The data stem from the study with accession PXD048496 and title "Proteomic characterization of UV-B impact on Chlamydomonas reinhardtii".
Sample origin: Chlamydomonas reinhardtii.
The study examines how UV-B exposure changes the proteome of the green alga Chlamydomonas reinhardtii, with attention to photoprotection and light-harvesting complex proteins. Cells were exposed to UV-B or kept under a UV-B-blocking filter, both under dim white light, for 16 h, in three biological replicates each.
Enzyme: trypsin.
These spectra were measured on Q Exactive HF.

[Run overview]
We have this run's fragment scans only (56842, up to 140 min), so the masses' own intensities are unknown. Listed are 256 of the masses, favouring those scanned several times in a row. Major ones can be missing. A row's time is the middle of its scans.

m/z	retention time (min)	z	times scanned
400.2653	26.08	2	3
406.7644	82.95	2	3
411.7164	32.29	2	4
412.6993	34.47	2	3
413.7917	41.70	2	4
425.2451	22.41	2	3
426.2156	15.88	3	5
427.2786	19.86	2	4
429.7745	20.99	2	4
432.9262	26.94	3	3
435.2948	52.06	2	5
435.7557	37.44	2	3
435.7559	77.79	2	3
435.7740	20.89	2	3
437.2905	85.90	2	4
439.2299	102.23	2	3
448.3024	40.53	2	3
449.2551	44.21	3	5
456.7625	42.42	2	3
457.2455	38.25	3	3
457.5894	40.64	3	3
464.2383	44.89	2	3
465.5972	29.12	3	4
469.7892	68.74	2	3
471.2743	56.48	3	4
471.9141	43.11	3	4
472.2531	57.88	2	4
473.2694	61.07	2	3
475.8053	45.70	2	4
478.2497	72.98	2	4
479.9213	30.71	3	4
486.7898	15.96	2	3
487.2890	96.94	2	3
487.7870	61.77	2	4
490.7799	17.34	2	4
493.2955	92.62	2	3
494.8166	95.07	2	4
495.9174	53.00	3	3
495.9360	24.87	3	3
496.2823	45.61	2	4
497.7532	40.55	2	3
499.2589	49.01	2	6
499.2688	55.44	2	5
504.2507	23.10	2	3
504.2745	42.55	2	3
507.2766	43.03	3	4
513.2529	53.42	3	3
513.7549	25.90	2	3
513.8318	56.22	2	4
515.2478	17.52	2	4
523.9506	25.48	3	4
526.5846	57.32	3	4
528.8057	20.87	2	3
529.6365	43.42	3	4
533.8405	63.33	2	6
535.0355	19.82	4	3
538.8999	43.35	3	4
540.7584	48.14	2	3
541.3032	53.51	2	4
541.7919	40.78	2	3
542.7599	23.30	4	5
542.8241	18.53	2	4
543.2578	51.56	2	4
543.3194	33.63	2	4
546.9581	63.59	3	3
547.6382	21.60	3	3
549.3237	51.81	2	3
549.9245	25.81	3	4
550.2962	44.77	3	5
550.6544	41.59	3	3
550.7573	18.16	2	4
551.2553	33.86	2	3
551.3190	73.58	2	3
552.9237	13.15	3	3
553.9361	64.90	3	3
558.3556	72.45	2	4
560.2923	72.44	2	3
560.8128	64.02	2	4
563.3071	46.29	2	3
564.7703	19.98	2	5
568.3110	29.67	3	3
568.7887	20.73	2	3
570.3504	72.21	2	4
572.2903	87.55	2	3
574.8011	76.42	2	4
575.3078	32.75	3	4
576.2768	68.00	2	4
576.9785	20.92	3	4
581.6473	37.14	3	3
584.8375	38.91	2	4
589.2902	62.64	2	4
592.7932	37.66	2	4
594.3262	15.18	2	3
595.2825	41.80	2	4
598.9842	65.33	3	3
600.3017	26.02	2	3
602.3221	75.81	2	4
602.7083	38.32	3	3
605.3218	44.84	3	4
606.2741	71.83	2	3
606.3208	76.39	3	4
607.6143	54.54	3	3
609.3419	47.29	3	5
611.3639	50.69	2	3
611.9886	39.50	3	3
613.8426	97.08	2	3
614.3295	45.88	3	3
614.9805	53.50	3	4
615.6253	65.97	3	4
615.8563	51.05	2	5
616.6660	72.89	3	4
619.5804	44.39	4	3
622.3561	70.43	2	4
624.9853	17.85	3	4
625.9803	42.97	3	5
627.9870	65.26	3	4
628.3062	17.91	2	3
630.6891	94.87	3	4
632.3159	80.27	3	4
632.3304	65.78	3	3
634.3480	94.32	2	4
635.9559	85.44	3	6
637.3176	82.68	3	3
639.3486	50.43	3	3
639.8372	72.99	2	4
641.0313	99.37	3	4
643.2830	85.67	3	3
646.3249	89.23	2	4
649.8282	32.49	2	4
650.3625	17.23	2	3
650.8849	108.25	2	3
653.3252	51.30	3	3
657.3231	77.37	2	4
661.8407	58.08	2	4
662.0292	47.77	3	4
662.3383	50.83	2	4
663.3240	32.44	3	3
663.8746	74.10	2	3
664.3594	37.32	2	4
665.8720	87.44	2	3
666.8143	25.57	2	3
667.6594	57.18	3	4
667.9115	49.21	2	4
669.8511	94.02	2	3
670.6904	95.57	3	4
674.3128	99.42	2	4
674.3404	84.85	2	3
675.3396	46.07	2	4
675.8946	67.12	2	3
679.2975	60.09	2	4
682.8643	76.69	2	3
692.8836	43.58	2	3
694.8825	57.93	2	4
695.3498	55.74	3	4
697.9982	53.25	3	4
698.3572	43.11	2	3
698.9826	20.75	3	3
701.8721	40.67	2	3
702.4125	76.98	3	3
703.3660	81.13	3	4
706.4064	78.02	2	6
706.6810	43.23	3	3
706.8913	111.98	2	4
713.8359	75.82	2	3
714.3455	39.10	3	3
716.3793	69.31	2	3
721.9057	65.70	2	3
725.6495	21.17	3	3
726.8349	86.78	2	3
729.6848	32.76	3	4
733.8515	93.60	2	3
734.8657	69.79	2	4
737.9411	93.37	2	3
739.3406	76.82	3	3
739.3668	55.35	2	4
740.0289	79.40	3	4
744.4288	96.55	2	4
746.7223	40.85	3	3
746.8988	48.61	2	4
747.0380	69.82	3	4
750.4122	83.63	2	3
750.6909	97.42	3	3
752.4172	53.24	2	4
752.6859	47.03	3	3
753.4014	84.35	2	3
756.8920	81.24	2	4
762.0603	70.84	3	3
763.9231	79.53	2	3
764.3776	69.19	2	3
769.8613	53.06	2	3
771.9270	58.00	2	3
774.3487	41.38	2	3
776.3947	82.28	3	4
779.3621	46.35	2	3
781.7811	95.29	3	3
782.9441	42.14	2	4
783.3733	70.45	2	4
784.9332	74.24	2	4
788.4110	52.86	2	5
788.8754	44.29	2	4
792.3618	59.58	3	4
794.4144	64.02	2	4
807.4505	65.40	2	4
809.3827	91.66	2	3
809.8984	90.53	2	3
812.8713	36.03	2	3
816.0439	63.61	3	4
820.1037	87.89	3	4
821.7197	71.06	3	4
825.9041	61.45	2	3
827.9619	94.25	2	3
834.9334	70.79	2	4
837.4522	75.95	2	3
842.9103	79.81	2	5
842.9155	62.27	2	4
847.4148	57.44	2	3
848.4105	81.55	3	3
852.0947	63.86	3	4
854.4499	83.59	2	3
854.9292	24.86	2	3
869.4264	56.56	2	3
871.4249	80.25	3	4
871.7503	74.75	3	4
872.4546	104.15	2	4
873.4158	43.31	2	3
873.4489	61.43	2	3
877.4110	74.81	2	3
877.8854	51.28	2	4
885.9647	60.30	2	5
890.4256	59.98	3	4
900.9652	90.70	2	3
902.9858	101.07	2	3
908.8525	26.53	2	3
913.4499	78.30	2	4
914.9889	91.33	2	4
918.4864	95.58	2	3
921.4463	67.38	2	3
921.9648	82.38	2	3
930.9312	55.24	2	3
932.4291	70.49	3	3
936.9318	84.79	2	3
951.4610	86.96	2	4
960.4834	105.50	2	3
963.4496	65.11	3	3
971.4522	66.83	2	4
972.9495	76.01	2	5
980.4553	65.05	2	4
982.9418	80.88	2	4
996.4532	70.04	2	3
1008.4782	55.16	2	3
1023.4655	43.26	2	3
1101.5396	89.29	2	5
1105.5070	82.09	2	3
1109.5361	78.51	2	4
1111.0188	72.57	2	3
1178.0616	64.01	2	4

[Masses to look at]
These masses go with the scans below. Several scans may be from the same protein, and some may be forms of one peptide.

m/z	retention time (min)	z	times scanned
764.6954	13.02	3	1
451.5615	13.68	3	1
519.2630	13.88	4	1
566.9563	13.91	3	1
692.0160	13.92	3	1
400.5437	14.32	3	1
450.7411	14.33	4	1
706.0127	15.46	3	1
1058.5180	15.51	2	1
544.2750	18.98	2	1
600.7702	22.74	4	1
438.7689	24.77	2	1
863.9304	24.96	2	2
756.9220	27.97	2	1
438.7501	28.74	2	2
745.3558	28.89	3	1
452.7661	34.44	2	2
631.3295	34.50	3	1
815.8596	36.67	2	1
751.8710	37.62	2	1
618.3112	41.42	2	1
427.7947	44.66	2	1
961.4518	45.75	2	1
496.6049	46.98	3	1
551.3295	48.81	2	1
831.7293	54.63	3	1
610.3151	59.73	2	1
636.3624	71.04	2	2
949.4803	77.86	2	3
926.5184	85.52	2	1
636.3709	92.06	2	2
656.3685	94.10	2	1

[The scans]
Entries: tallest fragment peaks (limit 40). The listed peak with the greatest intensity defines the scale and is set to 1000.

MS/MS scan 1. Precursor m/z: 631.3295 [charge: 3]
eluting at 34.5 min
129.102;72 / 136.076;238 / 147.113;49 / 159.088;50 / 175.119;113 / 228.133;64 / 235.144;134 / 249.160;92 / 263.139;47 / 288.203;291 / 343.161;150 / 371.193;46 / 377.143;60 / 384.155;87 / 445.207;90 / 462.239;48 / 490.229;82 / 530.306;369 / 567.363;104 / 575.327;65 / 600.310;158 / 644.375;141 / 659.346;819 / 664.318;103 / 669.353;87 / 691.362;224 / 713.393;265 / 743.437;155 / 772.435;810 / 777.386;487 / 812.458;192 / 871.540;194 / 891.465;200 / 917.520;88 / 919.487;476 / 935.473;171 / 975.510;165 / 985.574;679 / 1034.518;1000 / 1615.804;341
Peaks accounted for:
175.119 y1
288.203 y2
644.375 y5
743.437 y6
871.540 y7
985.574 y8
1615.804 y14
445.207 b4-H2O
249.160 a2
136.076 Imm-Y
Proposed peptide: IYGETDEVNKVQLDIR (confidence 90%)
Source protein: Magnesium-protoporphyrin IX methyltransferase C-terminal domain-containing protein (CHLRE_12g498550v5, A8JGJ6)
Further peaks fit a co-eluting peptide: LNDFLEAGQVR (2+), giving b2 228.133, b3 343.161, b4 490.229, y5 530.306, y6 659.346, y7 772.435, y9 1034.518

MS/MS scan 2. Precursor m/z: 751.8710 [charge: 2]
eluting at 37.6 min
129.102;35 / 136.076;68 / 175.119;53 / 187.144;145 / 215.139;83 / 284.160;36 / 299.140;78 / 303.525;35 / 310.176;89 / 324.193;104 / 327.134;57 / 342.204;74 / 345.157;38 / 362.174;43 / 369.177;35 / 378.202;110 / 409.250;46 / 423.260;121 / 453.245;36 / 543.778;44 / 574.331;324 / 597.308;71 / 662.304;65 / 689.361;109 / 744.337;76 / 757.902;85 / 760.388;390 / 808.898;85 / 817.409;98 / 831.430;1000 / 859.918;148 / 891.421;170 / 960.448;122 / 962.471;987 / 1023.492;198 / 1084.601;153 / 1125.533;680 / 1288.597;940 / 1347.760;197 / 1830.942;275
Peaks accounted for:
175.119 y1
574.331 y6
689.361 y7
760.388 y8
831.430 y9
962.471 y10
1125.533 y11
1288.597 y12
215.139 b2
378.202 b3
187.144 a2
299.140 internal YY-CO
327.134 internal YY
136.076 Imm-Y
Proposed peptide: TIYYMAADSVAAAR (confidence 99%)
Source protein: Heat shock protein 90C (HSP90C, Q66T67)

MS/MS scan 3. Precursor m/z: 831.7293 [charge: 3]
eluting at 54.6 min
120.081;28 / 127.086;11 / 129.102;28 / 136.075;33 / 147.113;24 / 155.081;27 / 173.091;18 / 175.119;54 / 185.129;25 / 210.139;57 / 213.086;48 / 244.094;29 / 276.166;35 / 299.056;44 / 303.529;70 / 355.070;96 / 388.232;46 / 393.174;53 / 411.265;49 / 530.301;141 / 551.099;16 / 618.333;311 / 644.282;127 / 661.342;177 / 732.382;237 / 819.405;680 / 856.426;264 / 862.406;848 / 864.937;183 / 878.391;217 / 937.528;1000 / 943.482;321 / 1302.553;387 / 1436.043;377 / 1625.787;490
Peaks accounted for:
175.119 y1
388.232 y4
530.301 y6
661.342 y7
732.382 y8
819.405 y9
Proposed peptide: LSATDQDQEVKDC[Carbamidomethyl]AISAMAAAAAR (confidence 90%)
Source protein: TATA-binding protein interacting (TIP20) domain-containing protein (CHLRE_03g177053v5, A0A2K3DXH4)

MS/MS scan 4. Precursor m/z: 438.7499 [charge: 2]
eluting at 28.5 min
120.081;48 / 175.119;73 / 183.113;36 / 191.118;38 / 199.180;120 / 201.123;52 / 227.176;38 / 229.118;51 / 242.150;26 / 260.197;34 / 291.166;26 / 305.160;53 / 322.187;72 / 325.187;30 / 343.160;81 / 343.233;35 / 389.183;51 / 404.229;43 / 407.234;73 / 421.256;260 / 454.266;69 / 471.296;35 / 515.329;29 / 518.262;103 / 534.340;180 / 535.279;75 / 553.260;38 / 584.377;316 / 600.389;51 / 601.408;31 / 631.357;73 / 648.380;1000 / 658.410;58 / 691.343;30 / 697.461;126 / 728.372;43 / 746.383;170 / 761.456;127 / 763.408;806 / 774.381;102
Peaks accounted for:
175.119 y1
322.187 y2
421.256 y3
534.340 y4
648.380 y5
763.408 y6
229.118 b2
343.160 b3
305.160 y2-NH3
404.229 y3-NH3
631.357 y5-NH3
746.383 y6-NH3
201.123 a2
120.081 Imm-F
Proposed peptide: LDNIVFR (confidence 99%)
Source protein: Small ribosomal subunit protein uS4c (rps4, P48270)

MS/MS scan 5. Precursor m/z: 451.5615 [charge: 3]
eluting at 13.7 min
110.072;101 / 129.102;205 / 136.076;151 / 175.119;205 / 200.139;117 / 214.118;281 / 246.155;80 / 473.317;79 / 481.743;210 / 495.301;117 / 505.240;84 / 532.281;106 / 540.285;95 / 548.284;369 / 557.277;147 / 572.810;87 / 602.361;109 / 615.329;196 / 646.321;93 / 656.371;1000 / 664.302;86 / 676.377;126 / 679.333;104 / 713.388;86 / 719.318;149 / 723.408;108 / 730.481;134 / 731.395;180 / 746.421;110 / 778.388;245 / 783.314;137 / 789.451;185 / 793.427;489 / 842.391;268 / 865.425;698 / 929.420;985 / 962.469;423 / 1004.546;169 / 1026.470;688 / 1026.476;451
Peaks accounted for:
679.333 y5
842.391 y6
929.420 y7
1026.476 y8
214.118 b2
129.102 y1-H2O
615.329 y5-CH4SO
778.388 y6-CH4SO
865.425 y7-CH4SO
783.314 internal PSYM[Oxidation]C[Carbamidomethyl]K
136.076 Imm-Y
Proposed peptide: VNIPSYM[Oxidation]C[Carbamidomethyl]KPK (confidence 99%)
Source protein: Small ribosomal subunit protein uS4c (rps4, P48270)

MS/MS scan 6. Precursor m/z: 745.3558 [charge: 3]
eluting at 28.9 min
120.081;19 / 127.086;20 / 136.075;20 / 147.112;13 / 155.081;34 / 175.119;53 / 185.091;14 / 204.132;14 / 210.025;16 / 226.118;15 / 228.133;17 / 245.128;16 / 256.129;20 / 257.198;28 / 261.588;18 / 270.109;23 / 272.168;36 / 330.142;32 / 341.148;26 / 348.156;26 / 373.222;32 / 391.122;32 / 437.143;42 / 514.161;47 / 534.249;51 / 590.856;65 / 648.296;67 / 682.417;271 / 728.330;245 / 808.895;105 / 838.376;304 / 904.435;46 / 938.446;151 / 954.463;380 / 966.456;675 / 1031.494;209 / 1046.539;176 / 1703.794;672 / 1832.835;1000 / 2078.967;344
Peaks accounted for:
175.119 y1
1703.794 y13
1832.835 y14
966.456 y15²⁺
2078.967 y16
155.081 b2
728.330 b7-H2O
127.086 a2
228.133 internal LN
245.128 internal PF
120.081 Imm-F
136.075 Imm-Y
Proposed peptide: GPFVESEHLELNEEYRER as its M+1 isotope (confidence 90%)
Source protein: Starch synthase, chloroplastic/amyloplastic (CHLRE_03g185250v5, A0A2K3DXZ8)

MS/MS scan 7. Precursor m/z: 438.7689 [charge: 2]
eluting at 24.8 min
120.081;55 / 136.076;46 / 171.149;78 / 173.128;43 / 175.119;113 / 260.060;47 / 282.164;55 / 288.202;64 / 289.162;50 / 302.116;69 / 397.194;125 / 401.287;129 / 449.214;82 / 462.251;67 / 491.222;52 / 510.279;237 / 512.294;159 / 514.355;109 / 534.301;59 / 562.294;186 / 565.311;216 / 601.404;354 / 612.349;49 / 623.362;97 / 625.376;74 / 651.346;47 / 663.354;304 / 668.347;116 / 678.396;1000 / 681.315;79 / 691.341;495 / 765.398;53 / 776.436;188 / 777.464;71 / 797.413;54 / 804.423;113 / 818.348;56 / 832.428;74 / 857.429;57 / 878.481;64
Peaks accounted for:
175.119 y1
288.202 y2
565.311 y4
678.396 y5
777.464 y6
171.149 a2
136.076 Imm-Y
Proposed peptide: VVLYNIR (confidence 98%)
Source protein: WD repeat-containing protein 75 second beta-propeller domain-containing protein (CHLRE_04g215350v5, A0A2K3DTS3)

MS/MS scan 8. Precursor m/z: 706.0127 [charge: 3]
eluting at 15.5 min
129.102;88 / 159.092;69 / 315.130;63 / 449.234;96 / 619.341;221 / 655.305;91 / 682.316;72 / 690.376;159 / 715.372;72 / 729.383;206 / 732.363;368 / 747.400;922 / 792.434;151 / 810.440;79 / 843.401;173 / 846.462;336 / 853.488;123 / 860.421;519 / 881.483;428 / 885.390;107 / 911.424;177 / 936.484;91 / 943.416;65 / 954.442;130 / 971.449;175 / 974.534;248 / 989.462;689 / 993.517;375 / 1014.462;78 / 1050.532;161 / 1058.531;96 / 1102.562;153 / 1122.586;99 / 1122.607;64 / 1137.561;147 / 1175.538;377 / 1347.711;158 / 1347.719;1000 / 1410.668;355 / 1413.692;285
Peaks accounted for:
449.234 y5
619.341 y7
690.376 y8
747.400 y9
846.462 y10
974.534 y12
315.130 b4
655.305 b8
943.416 b12
1014.462 b13
129.102 y1-H2O
729.383 y9-H2O
Proposed peptide: ADGAPTAASGSGAGAGAVGAGLSGGTK (confidence 90%)
Source protein: Ubiquitin thioesterase OTU (CHLRE_06g274700v5, A0A2K3DNK4)

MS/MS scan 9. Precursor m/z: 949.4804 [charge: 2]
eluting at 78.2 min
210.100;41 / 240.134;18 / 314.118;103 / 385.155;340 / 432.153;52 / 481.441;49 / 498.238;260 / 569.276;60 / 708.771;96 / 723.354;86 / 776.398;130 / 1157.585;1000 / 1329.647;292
Peaks accounted for:
776.398 y10
1157.585 y15
314.118 b3
385.155 b4
498.238 b5
569.276 b6
723.354 b8-H2O
240.134 internal APA
Proposed peptide: C[Pyro-carbamidomethyl]VAALATAPAAAAAAAAGSGGSK (confidence 40%) or another sequence or form (confidence 60%)
Source protein: TATA-binding protein interacting (TIP20) domain-containing protein (CHLRE_03g177053v5, A0A2K3DXH4), if the peptide is right

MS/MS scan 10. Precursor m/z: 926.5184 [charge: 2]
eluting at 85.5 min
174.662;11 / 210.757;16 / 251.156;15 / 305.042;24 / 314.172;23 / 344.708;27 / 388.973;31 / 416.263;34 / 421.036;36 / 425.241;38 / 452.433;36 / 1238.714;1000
Peaks accounted for:
416.263 y4
1238.714 y14
314.172 b3
Proposed peptide: ELAASAAPGLAASAAAIIAGR (confidence 60%) or another sequence or form (confidence 40%)
Source protein: TATA-binding protein interacting (TIP20) domain-containing protein (CHLRE_03g177053v5, A0A2K3DXH4), if the peptide is right

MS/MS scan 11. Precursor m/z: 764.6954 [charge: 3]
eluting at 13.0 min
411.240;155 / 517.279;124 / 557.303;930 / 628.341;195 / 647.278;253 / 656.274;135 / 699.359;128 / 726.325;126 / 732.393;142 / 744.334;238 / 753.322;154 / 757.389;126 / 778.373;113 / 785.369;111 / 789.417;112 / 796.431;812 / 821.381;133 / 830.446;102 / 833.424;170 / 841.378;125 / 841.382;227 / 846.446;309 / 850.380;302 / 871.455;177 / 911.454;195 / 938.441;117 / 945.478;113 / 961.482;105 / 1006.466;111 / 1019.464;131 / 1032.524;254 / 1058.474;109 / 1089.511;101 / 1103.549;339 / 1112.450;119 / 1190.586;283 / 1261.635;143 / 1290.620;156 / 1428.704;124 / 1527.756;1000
Peaks accounted for:
557.303 y5
628.341 y6
796.431 y8
911.454 y9
647.278 b8
744.334 b9
841.382 b10
938.441 b11
726.325 b9-H2O
517.279 internal PPPPQ
656.274 internal PPQAM[Oxidation]D
Proposed peptide: GSAVAM[Oxidation]GGPPPPQAM[Oxidation]DPAAPANKQ (confidence 90%)
Source protein: Detergent resistant membrane protein-2 (Q1ALD6)

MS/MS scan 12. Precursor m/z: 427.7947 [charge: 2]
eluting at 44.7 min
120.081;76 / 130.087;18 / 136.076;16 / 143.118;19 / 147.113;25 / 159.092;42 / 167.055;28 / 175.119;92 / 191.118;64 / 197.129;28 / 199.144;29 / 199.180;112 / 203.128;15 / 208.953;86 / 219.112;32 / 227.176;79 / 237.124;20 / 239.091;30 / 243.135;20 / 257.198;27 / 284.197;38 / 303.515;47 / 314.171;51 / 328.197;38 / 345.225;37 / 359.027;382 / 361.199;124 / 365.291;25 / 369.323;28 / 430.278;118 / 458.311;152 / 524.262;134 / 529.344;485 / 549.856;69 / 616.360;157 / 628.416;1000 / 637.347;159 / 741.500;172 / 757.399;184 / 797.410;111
Peaks accounted for:
175.119 y1
345.225 y3
458.311 y4
529.344 y5
628.416 y6
741.500 y7
227.176 b2
328.197 y3-NH3
199.180 a2
284.197 internal LVA
Proposed peptide: ILVALIGR (confidence 98%)
Source protein: TATA-binding protein interacting (TIP20) domain-containing protein (CHLRE_03g177053v5, A0A2K3DXH4)

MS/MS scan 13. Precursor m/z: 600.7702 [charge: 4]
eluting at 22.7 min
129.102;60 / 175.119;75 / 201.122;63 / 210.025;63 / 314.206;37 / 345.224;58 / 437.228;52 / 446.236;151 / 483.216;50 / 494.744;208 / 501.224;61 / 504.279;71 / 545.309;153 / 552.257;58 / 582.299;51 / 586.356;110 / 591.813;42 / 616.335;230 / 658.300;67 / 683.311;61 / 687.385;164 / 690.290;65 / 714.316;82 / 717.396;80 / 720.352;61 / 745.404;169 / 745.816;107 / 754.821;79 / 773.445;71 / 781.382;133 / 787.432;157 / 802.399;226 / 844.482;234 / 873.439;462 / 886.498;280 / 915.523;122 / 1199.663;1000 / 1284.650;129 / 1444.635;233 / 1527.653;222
Peaks accounted for:
175.119 y1
345.224 y3
437.228 y8²⁺
494.744 y9²⁺
552.257 y10²⁺
690.290 y12²⁺
754.821 y13²⁺
745.404 b7
658.300 y12-CH4SO²⁺
1444.635 y13-CH4SO
745.816 y13-H2O²⁺
Proposed peptide: KPPGFAFM[Oxidation]EM[Oxidation]EDDRDAADAVR (confidence 90%)
Source protein: Uncharacterized protein (CHLRE_09g408200v5, A8J4I2)

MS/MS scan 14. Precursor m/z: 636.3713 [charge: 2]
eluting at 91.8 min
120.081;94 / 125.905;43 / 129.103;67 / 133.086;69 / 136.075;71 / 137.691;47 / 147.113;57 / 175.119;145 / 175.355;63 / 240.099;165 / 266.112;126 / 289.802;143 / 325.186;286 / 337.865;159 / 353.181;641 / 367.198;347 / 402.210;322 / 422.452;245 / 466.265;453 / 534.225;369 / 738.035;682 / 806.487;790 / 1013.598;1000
Peaks accounted for:
147.113 y1
367.198 y3
240.099 b2
353.181 b3
466.265 b4
806.487 b7
129.103 y1-H2O
325.186 a3
136.075 Imm-Y
Proposed peptide: [Gln->pyro-Glu]-QQLLVQLVGYK (confidence 99%)
Source protein: AIG1-type G domain-containing protein (CHLRE_17g734300v5, A0A2K3CR90)

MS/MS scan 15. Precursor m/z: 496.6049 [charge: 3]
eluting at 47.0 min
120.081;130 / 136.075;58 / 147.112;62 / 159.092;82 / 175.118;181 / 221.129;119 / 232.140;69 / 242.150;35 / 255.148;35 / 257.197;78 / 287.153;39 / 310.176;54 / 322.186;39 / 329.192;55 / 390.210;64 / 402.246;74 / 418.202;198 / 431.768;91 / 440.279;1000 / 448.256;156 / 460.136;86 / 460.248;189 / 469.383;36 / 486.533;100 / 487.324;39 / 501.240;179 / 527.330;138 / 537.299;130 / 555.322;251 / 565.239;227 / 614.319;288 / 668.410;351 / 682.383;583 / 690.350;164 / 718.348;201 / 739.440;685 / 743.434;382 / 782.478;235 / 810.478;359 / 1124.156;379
Peaks accounted for:
175.118 y1
232.140 y2
418.202 y4
565.239 y5
555.322 b5
668.410 b6
739.440 b7
810.478 b8
501.240 y5-CH4SO
614.319 y6-CH4SO
120.081 b2-NH3²⁺
527.330 a5
Proposed peptide: VRDALLAALM[Oxidation]GEGR (confidence 99%)
Source protein: TATA-binding protein interacting (TIP20) domain-containing protein (CHLRE_03g177053v5, A0A2K3DXH4)

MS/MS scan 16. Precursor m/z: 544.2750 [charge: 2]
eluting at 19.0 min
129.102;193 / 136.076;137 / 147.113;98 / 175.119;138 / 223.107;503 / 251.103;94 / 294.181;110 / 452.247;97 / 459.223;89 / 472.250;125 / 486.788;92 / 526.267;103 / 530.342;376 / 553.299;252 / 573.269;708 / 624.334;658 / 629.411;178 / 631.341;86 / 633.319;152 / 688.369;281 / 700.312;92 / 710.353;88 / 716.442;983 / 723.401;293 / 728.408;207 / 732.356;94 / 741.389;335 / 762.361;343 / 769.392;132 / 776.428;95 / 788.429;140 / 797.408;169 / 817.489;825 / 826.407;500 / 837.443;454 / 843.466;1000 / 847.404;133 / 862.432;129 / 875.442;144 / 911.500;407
Peaks accounted for:
147.113 y1
294.181 y2
452.247 y4
553.299 y5
624.334 y6
723.401 y7
837.443 y8
251.103 b2
129.102 y1-H2O
223.107 a2
136.076 Imm-Y
Proposed peptide: SYNVATSAFK (confidence 99%)
Source protein: AIG1-type G domain-containing protein (CHLRE_17g734300v5, A0A2K3CR90)

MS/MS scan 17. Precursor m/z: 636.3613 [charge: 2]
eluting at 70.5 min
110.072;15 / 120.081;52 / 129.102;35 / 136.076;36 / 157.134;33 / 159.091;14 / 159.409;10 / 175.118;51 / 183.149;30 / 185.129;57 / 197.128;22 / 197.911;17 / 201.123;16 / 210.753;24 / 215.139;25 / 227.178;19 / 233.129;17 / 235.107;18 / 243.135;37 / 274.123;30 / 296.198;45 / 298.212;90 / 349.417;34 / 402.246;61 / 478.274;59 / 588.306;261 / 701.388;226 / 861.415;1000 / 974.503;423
Peaks accounted for:
175.118 y1
402.246 y4
588.306 y6
701.388 y7
861.415 y8
974.503 y9
185.129 b2
298.212 b3
157.134 a2
215.139 internal EI-CO
243.135 internal EI
274.123 internal LC[Carbamidomethyl]
Proposed peptide: LALLC[Carbamidomethyl]LGEIGGR (confidence 99%)
Source protein: TATA-binding protein interacting (TIP20) domain-containing protein (CHLRE_03g177053v5, A0A2K3DXH4)

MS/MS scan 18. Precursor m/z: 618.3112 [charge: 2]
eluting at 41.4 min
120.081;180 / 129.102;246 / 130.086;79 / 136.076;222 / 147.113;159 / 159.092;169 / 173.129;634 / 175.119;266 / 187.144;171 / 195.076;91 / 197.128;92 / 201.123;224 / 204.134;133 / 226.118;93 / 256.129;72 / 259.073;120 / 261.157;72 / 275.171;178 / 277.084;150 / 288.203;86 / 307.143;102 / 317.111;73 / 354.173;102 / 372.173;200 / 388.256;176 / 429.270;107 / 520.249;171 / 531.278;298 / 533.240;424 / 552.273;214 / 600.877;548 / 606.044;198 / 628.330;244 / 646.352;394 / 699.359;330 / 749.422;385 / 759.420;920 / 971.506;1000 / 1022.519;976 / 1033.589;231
Peaks accounted for:
147.113 y1
204.134 y2
275.171 y3
388.256 y4
759.420 y7
201.123 b2
129.102 y1-H2O
130.086 y1-NH3
628.330 y6-H2O
971.506 y9-CH4SO
173.129 a2
Proposed peptide: SIEM[Oxidation]LEELAGK (confidence 99%)
Source protein: Heat shock protein 90C (HSP90C, Q66T67)

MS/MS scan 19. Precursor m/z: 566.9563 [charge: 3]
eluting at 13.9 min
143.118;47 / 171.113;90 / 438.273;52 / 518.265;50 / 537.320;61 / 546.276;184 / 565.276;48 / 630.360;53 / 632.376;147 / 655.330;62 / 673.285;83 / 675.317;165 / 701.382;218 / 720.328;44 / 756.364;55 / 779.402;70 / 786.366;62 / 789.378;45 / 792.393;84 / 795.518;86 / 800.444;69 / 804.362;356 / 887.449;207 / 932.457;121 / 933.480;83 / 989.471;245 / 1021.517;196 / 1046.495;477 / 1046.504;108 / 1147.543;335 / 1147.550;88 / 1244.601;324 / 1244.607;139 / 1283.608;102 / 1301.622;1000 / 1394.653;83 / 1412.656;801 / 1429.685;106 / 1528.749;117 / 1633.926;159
Peaks accounted for:
546.276 y5
675.317 y6
804.362 y7
932.457 y8
989.471 y9
1046.504 y10
1147.550 y11
1244.601 y12
1301.622 y13
1429.685 y14
1528.749 y15
171.113 b2
565.276 y11-H2O²⁺
1283.608 y13-H2O
1412.656 y14-NH3
756.364 y15-NH3²⁺
143.118 a2
Proposed peptide: VAVQGPTGGKEEGWGAR (confidence 99%)
Source protein: AIG1-type G domain-containing protein (CHLRE_17g734300v5, A0A2K3CR90)

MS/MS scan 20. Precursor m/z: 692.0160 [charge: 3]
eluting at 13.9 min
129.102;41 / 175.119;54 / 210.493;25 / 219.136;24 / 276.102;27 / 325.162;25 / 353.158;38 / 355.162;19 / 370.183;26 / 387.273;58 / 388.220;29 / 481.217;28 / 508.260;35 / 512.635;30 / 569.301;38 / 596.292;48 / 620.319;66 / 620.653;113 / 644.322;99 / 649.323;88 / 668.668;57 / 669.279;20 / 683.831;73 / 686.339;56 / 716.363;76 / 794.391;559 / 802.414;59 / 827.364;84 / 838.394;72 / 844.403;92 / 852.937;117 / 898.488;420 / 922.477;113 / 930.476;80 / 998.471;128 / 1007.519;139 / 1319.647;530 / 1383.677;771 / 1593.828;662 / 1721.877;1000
Peaks accounted for:
175.119 y1
387.273 y3
1593.828 y13
1721.877 y14
620.319 y15³⁺
353.158 b4
481.217 b5
844.403 b8
852.937 y14-NH3²⁺
827.364 b8-NH3
325.162 a4
686.339 p-NH3³⁺
620.653 y15³⁺ iso1
Proposed peptide: AGSHQYSIREDEAKDLVR (confidence 90%)
Source protein: Heat shock protein 90C (HSP90C, Q66T67)

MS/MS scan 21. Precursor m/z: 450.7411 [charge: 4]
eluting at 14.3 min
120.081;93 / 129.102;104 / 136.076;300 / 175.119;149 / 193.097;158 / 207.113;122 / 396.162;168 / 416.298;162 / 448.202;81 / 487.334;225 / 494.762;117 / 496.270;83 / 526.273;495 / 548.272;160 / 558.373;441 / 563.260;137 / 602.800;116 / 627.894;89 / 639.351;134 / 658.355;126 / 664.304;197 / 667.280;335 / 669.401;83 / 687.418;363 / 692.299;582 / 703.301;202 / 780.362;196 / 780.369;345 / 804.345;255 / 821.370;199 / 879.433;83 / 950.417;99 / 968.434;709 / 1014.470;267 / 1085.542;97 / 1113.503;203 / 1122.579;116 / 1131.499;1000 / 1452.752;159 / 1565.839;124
Peaks accounted for:
175.119 y1
416.298 y3
487.334 y4
558.373 y5
687.418 y6
658.355 y11²⁺
1452.752 y12
1565.839 y13
1014.470 b8
669.401 y6-H2O
207.113 a2
136.076 Imm-Y
Proposed peptide: AYLHREEDVEAALKR (confidence 99%)
Source protein: Magnesium-protoporphyrin IX methyltransferase C-terminal domain-containing protein (CHLRE_12g498550v5, A8JGJ6)
Further peaks fit a co-eluting peptide: GYYFTGDGC[Carbamidomethyl]RR (3+), giving y4 548.272, y7 821.370, y8 968.434, y9 1131.499

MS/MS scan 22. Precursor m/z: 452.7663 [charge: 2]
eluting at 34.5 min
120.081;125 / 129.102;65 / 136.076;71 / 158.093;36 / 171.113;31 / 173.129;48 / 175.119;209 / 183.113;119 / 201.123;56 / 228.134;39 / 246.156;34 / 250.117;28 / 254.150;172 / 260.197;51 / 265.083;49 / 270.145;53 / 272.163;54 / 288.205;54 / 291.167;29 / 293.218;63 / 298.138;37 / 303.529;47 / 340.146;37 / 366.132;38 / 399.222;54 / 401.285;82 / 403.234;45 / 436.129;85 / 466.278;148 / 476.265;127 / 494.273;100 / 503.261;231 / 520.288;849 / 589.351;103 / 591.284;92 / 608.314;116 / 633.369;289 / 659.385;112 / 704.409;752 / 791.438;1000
Peaks accounted for:
175.119 y1
520.288 y4
633.369 y5
704.409 y6
791.438 y7
201.123 b2
272.163 b3
158.093 y1-NH3
503.261 y4-NH3
183.113 b2-H2O
254.150 b3-H2O
173.129 a2
120.081 Imm-F
Proposed peptide: LSALPTFR (confidence 99%)
Source protein: ALA-interacting subunit (CHLRE_06g278300v5, A0A2K3DPF9)

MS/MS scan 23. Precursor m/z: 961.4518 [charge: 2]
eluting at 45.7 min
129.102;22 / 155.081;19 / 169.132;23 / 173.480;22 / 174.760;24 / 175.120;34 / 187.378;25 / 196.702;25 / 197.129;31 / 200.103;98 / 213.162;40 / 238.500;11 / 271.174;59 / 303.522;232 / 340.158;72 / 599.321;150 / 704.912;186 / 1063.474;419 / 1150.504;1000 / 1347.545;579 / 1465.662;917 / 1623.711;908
Peaks accounted for:
175.120 y1
1063.474 y10
1150.504 y11
1465.662 y14
1623.711 y16
200.103 b3
Proposed peptide: GAAVSASDISAAMASEAEQR (confidence 90%)
Source protein: Magnesium-protoporphyrin IX methyltransferase C-terminal domain-containing protein (CHLRE_12g498550v5, A8JGJ6)

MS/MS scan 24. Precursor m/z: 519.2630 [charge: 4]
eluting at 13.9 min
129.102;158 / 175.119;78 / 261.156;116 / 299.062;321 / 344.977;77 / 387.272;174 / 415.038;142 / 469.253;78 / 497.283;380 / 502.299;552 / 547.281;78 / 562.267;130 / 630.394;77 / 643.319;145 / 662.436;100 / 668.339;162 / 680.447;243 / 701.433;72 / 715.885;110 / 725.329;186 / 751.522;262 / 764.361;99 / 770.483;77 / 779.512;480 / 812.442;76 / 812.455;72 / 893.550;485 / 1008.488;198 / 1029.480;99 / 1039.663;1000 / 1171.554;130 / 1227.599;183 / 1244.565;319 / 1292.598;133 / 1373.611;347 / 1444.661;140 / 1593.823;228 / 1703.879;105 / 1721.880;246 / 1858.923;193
The same neutral mass as scan 20, in a different charge state and at about the same time. The peaks in common include scan 20's y1, y3, y13 and y14.
Peaks accounted for:
175.119 y1
387.272 y3
502.299 y4
630.394 y5
701.433 y6
715.885 y12²⁺
1593.823 y13
1721.880 y14
668.339 y17³⁺
1244.565 b11
1373.611 b12
1703.879 y14-H2O
Proposed peptide: AGSHQYSIREDEAKDLVR (confidence 99%)
Source protein: Heat shock protein 90C (HSP90C, Q66T67)

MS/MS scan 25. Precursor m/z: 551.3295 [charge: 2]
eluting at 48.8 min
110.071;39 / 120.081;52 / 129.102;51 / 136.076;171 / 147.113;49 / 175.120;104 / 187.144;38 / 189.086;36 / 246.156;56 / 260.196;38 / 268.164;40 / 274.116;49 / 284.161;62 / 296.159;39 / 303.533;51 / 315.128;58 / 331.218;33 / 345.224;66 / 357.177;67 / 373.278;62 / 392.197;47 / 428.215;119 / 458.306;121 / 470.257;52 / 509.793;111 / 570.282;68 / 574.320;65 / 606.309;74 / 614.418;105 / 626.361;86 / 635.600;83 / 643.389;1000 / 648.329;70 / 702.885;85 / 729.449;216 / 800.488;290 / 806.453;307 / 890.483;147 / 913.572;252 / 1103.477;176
Peaks accounted for:
147.113 y1
260.196 y2
373.278 y3
614.418 y5
729.449 y6
800.488 y7
913.572 y8
189.086 b2
129.102 y1-H2O
284.161 b3-H2O
315.128 internal ADQ
357.177 internal DQL
428.215 internal LADQ
470.257 internal DQLL
Proposed peptide: STLADQLLLK (confidence 99%)
Source protein: Translation factor GUF1 homolog, chloroplastic (CHLRE_03g165000v5, A0A2K3DWN1)

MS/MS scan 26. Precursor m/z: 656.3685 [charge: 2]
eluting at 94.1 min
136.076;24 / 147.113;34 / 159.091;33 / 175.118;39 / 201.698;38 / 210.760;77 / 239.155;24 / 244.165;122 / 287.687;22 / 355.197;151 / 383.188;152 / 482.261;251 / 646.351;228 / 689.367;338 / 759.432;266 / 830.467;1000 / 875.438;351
Peaks accounted for:
175.118 y1
646.351 y6
759.432 y7
830.467 y8
383.188 b4
482.261 b5
355.197 a4
Proposed peptide: [Gln->pyro-Glu]-QASLVALEALASR (confidence 90%)
Source protein: TATA-binding protein interacting (TIP20) domain-containing protein (CHLRE_03g177053v5, A0A2K3DXH4)

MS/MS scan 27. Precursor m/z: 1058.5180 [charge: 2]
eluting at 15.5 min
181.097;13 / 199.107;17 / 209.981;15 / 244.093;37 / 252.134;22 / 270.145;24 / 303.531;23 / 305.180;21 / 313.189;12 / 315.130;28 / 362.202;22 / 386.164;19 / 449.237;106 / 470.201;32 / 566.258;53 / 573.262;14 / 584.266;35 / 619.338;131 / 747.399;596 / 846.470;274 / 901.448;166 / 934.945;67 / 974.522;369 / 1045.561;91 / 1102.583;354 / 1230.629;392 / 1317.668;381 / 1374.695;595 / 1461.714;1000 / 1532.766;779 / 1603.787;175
The same neutral mass as scan 8, at another charge and at about the same time. Shared peaks include that scan's b4, y5, y7, y9, y10 and y12.
Peaks accounted for:
305.180 y3
362.202 y4
449.237 y5
619.338 y7
747.399 y9
846.470 y10
974.522 y12
1045.561 y13
1102.583 y14
1230.629 y16
1317.668 y17
1374.695 y18
1461.714 y19
1532.766 y20
1603.787 y21
901.448 y23²⁺
244.093 b3
315.130 b4
584.266 b7
566.258 b7-H2O
181.097 internal PT-H2O
199.107 internal PT
252.134 internal APT-H2O
270.145 internal APT
Proposed peptide: ADGAPTAASGSGAGAGAVGAGLSGGTK (confidence 99%)
Source protein: Ubiquitin thioesterase OTU (CHLRE_06g274700v5, A0A2K3DNK4)

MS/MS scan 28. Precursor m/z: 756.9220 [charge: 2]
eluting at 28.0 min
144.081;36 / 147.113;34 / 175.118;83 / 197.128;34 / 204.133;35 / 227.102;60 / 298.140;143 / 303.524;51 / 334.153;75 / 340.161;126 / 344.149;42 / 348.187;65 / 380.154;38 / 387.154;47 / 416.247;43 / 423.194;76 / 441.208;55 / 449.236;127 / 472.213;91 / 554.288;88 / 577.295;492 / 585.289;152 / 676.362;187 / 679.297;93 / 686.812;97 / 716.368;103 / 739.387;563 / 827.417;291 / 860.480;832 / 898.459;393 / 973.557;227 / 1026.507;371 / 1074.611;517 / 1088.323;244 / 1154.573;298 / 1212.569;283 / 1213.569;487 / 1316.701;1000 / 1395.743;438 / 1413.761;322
Peaks accounted for:
147.113 y1
204.133 y2
348.187 y4
449.236 y5
577.295 y7
676.362 y8
860.480 y10
973.557 y11
1074.611 y12
1316.701 y15
1413.761 y16
197.128 b2
1395.743 y16-H2O
340.161 internal PGGQ
441.208 internal PGGQT
554.288 internal PGGQTI
Proposed peptide: VPGGQTIALVGATGSGK (confidence 99%)
Source protein: ATP-binding cassette half-transporter cadmium sensitive 1 (Cds1, Q6VTH1)

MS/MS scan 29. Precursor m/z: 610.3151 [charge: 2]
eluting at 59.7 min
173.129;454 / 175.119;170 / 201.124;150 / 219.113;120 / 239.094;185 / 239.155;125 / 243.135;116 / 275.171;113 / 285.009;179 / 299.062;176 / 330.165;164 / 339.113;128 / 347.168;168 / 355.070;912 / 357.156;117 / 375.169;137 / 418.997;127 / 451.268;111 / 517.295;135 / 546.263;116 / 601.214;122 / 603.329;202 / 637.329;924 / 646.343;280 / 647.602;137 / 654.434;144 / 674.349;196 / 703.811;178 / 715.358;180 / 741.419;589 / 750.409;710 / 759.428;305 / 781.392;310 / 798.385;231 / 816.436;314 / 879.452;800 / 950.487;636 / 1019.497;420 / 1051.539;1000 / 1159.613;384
Against scan 18, the neutral mass is about 15.99 Da lighter. Recurring here: that scan's b2, y3 and y7.
Peaks accounted for:
275.171 y3
517.295 y5
646.343 y6
759.428 y7
1019.497 y9
201.124 b2
330.165 b3
741.419 y7-H2O
173.129 a2
Proposed peptide: SIEMLEELAGK (confidence 99%)
Source protein: Heat shock protein 90C (HSP90C, Q66T67)

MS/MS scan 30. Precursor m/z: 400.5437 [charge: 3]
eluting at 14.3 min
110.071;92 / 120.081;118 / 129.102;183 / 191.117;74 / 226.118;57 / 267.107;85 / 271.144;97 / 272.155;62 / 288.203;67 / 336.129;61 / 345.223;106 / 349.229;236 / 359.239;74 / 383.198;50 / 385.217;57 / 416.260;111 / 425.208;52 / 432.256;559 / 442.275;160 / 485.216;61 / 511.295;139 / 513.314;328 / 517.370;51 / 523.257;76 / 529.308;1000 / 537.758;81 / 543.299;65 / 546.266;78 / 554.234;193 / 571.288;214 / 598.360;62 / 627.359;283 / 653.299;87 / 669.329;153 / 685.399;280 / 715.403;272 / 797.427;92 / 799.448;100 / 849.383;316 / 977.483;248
Peaks accounted for:
288.203 y2
345.223 y3
432.256 y4
529.308 y5
715.403 y7
485.216 b4
511.295 y5-H2O
554.234 b5-H2O
653.299 b6-H2O
191.117 a2
267.107 internal EH
110.071 Imm-H
120.081 Imm-F
Proposed peptide: AFEHSVPSGLR (confidence 99%)
Source protein: WD repeat-containing protein 75 second beta-propeller domain-containing protein (CHLRE_04g215350v5, A0A2K3DTS3)

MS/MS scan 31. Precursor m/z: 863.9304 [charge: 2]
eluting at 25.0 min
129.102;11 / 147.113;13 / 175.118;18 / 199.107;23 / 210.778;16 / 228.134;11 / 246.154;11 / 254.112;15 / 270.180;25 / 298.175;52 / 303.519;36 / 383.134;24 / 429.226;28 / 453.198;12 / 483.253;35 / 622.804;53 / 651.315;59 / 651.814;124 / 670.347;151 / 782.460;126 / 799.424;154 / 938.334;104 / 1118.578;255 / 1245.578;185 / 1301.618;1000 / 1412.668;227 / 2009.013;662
Peaks accounted for:
175.118 y1
246.154 y2
622.804 y12²⁺
1301.618 y13
651.315 y13²⁺
199.107 b2
298.175 b3
483.253 b5
270.180 a3
228.134 internal VQ
Proposed peptide: [Formyl]-VAVQGPTGGKEEGWGAR (confidence 35%) or another sequence or form (confidence 65%)
Source protein: AIG1-type G domain-containing protein (CHLRE_17g734300v5, A0A2K3CR90), if the peptide is right

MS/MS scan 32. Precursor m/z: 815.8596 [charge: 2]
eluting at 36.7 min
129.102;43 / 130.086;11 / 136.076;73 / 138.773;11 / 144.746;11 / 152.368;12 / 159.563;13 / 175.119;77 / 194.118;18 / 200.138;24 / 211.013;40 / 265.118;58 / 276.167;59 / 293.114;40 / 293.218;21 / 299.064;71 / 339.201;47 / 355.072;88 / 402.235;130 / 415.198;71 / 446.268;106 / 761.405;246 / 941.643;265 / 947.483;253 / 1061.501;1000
Peaks accounted for:
175.119 y1
446.268 y4
1061.501 y9
293.114 b2
265.118 a2
136.076 Imm-Y
Proposed peptide: YENYDNAWETGIR (confidence 90%)
Source protein: Starch synthase, chloroplastic/amyloplastic (CHLRE_03g185250v5, A0A2K3DXZ8)

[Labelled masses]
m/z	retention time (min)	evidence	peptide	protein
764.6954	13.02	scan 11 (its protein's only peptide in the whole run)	GSAVAM[Oxidation]GGPPPPQAM[Oxidation]DPAAPANKQ	Detergent resistant membrane protein-2 (Q1ALD6) (rests on one peptide)
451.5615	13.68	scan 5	VNIPSYM[Oxidation]C[Carbamidomethyl]KPK	rps4
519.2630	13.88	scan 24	AGSHQYSIREDEAKDLVR	HSP90C
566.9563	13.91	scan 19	VAVQGPTGGKEEGWGAR	AIG1-type G domain-containing protein (A0A2K3CR90)
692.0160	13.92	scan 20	AGSHQYSIREDEAKDLVR	HSP90C
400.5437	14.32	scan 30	AFEHSVPSGLR	WD repeat-containing protein 75 second beta-propeller domain-containing protein (A0A2K3DTS3)
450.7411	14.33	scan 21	AYLHREEDVEAALKR	Magnesium-protoporphyrin IX methyltransferase C-terminal domain-containing protein (A8JGJ6)
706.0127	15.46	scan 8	ADGAPTAASGSGAGAGAVGAGLSGGTK	Ubiquitin thioesterase OTU (A0A2K3DNK4)
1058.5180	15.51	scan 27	ADGAPTAASGSGAGAGAVGAGLSGGTK	Ubiquitin thioesterase OTU (A0A2K3DNK4)
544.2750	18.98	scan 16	SYNVATSAFK	AIG1-type G domain-containing protein (A0A2K3CR90)
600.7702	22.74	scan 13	KPPGFAFM[Oxidation]EM[Oxidation]EDDRDAADAVR	Uncharacterized protein (A8J4I2)
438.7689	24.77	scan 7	VVLYNIR	WD repeat-containing protein 75 second beta-propeller domain-containing protein (A0A2K3DTS3)
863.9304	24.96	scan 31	[Formyl]-VAVQGPTGGKEEGWGAR (only a guess)	AIG1-type G domain-containing protein (A0A2K3CR90), if the peptide is right
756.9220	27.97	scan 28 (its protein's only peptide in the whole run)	VPGGQTIALVGATGSGK	Cds1 (rests on one peptide)
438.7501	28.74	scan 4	LDNIVFR	rps4
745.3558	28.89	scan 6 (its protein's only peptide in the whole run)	GPFVESEHLELNEEYRER as its M+1 isotope	Starch synthase, chloroplastic/amyloplastic (A0A2K3DXZ8) (rests on one peptide)
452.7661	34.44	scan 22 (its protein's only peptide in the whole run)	LSALPTFR	ALA-interacting subunit (A0A2K3DPF9) (rests on one peptide)
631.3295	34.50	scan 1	IYGETDEVNKVQLDIR	Magnesium-protoporphyrin IX methyltransferase C-terminal domain-containing protein (A8JGJ6)
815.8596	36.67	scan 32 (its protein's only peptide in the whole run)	YENYDNAWETGIR	Starch synthase, chloroplastic/amyloplastic (A0A2K3DXZ8) (rests on one peptide)
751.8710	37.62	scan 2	TIYYMAADSVAAAR	HSP90C
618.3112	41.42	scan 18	SIEM[Oxidation]LEELAGK	HSP90C
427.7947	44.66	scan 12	ILVALIGR	TATA-binding protein interacting (TIP20) domain-containing protein (A0A2K3DXH4)
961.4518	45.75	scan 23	GAAVSASDISAAMASEAEQR	Magnesium-protoporphyrin IX methyltransferase C-terminal domain-containing protein (A8JGJ6)
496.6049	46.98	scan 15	VRDALLAALM[Oxidation]GEGR	TATA-binding protein interacting (TIP20) domain-containing protein (A0A2K3DXH4)
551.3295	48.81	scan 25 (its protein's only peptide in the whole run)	STLADQLLLK	Translation factor GUF1 homolog, chloroplastic (A0A2K3DWN1) (rests on one peptide)
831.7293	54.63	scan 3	LSATDQDQEVKDC[Carbamidomethyl]AISAMAAAAAR	TATA-binding protein interacting (TIP20) domain-containing protein (A0A2K3DXH4)
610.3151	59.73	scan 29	SIEMLEELAGK	HSP90C
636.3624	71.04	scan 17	LALLC[Carbamidomethyl]LGEIGGR	TATA-binding protein interacting (TIP20) domain-containing protein (A0A2K3DXH4)
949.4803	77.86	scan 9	C[Pyro-carbamidomethyl]VAALATAPAAAAAAAAGSGGSK (only a guess)	TATA-binding protein interacting (TIP20) domain-containing protein (A0A2K3DXH4), if the peptide is right
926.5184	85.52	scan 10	ELAASAAPGLAASAAAIIAGR (uncertain)	TATA-binding protein interacting (TIP20) domain-containing protein (A0A2K3DXH4), if the peptide is right
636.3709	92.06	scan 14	[Gln->pyro-Glu]-QQLLVQLVGYK	AIG1-type G domain-containing protein (A0A2K3CR90)
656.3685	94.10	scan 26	[Gln->pyro-Glu]-QASLVALEALASR	TATA-binding protein interacting (TIP20) domain-containing protein (A0A2K3DXH4)

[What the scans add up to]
- Scans 1, 21 and 23: 3 peptides of Magnesium-protoporphyrin IX methyltransferase C-terminal domain-containing protein (CHLRE_12g498550v5, A8JGJ6). These scans cover residues 116-131, 174-193 and 286-300 of its 326 residues.
- Scans 2, 18, 20, 24 and 29: 3 peptides of Heat shock protein 90C (HSP90C, Q66T67). These scans cover residues 230-247, 471-481 and 543-556 of its 810 residues.
- Scans 3, 12, 15, 17 and 26: 5 peptides of TATA-binding protein interacting (TIP20) domain-containing protein (CHLRE_03g177053v5, A0A2K3DXH4). These scans cover residues 194-207, 388-395, 628-651, 743-755 and 934-945 of its 1343 residues. Scans 9 and 10 may belong here too.
- Scans 4 and 5: 2 peptides of Small ribosomal subunit protein uS4c (rps4, P48270). These scans cover residues 112-118 and 144-154 of its 257 residues.
- Scans 6 and 32: 2 peptides of Starch synthase, chloroplastic/amyloplastic (CHLRE_03g185250v5, A0A2K3DXZ8). These scans cover residues 250-262 and 383-400 of its 698 residues.
- Scans 7 and 30: 2 peptides of WD repeat-containing protein 75 second beta-propeller domain-containing protein (CHLRE_04g215350v5, A0A2K3DTS3). These scans cover residues 117-123 and 204-214 of its 909 residues.
- Scans 14, 16 and 19: 3 peptides of AIG1-type G domain-containing protein (CHLRE_17g734300v5, A0A2K3CR90). These scans cover residues 477-497 and 815-831 of its 967 residues. Scan 31 may belong here too.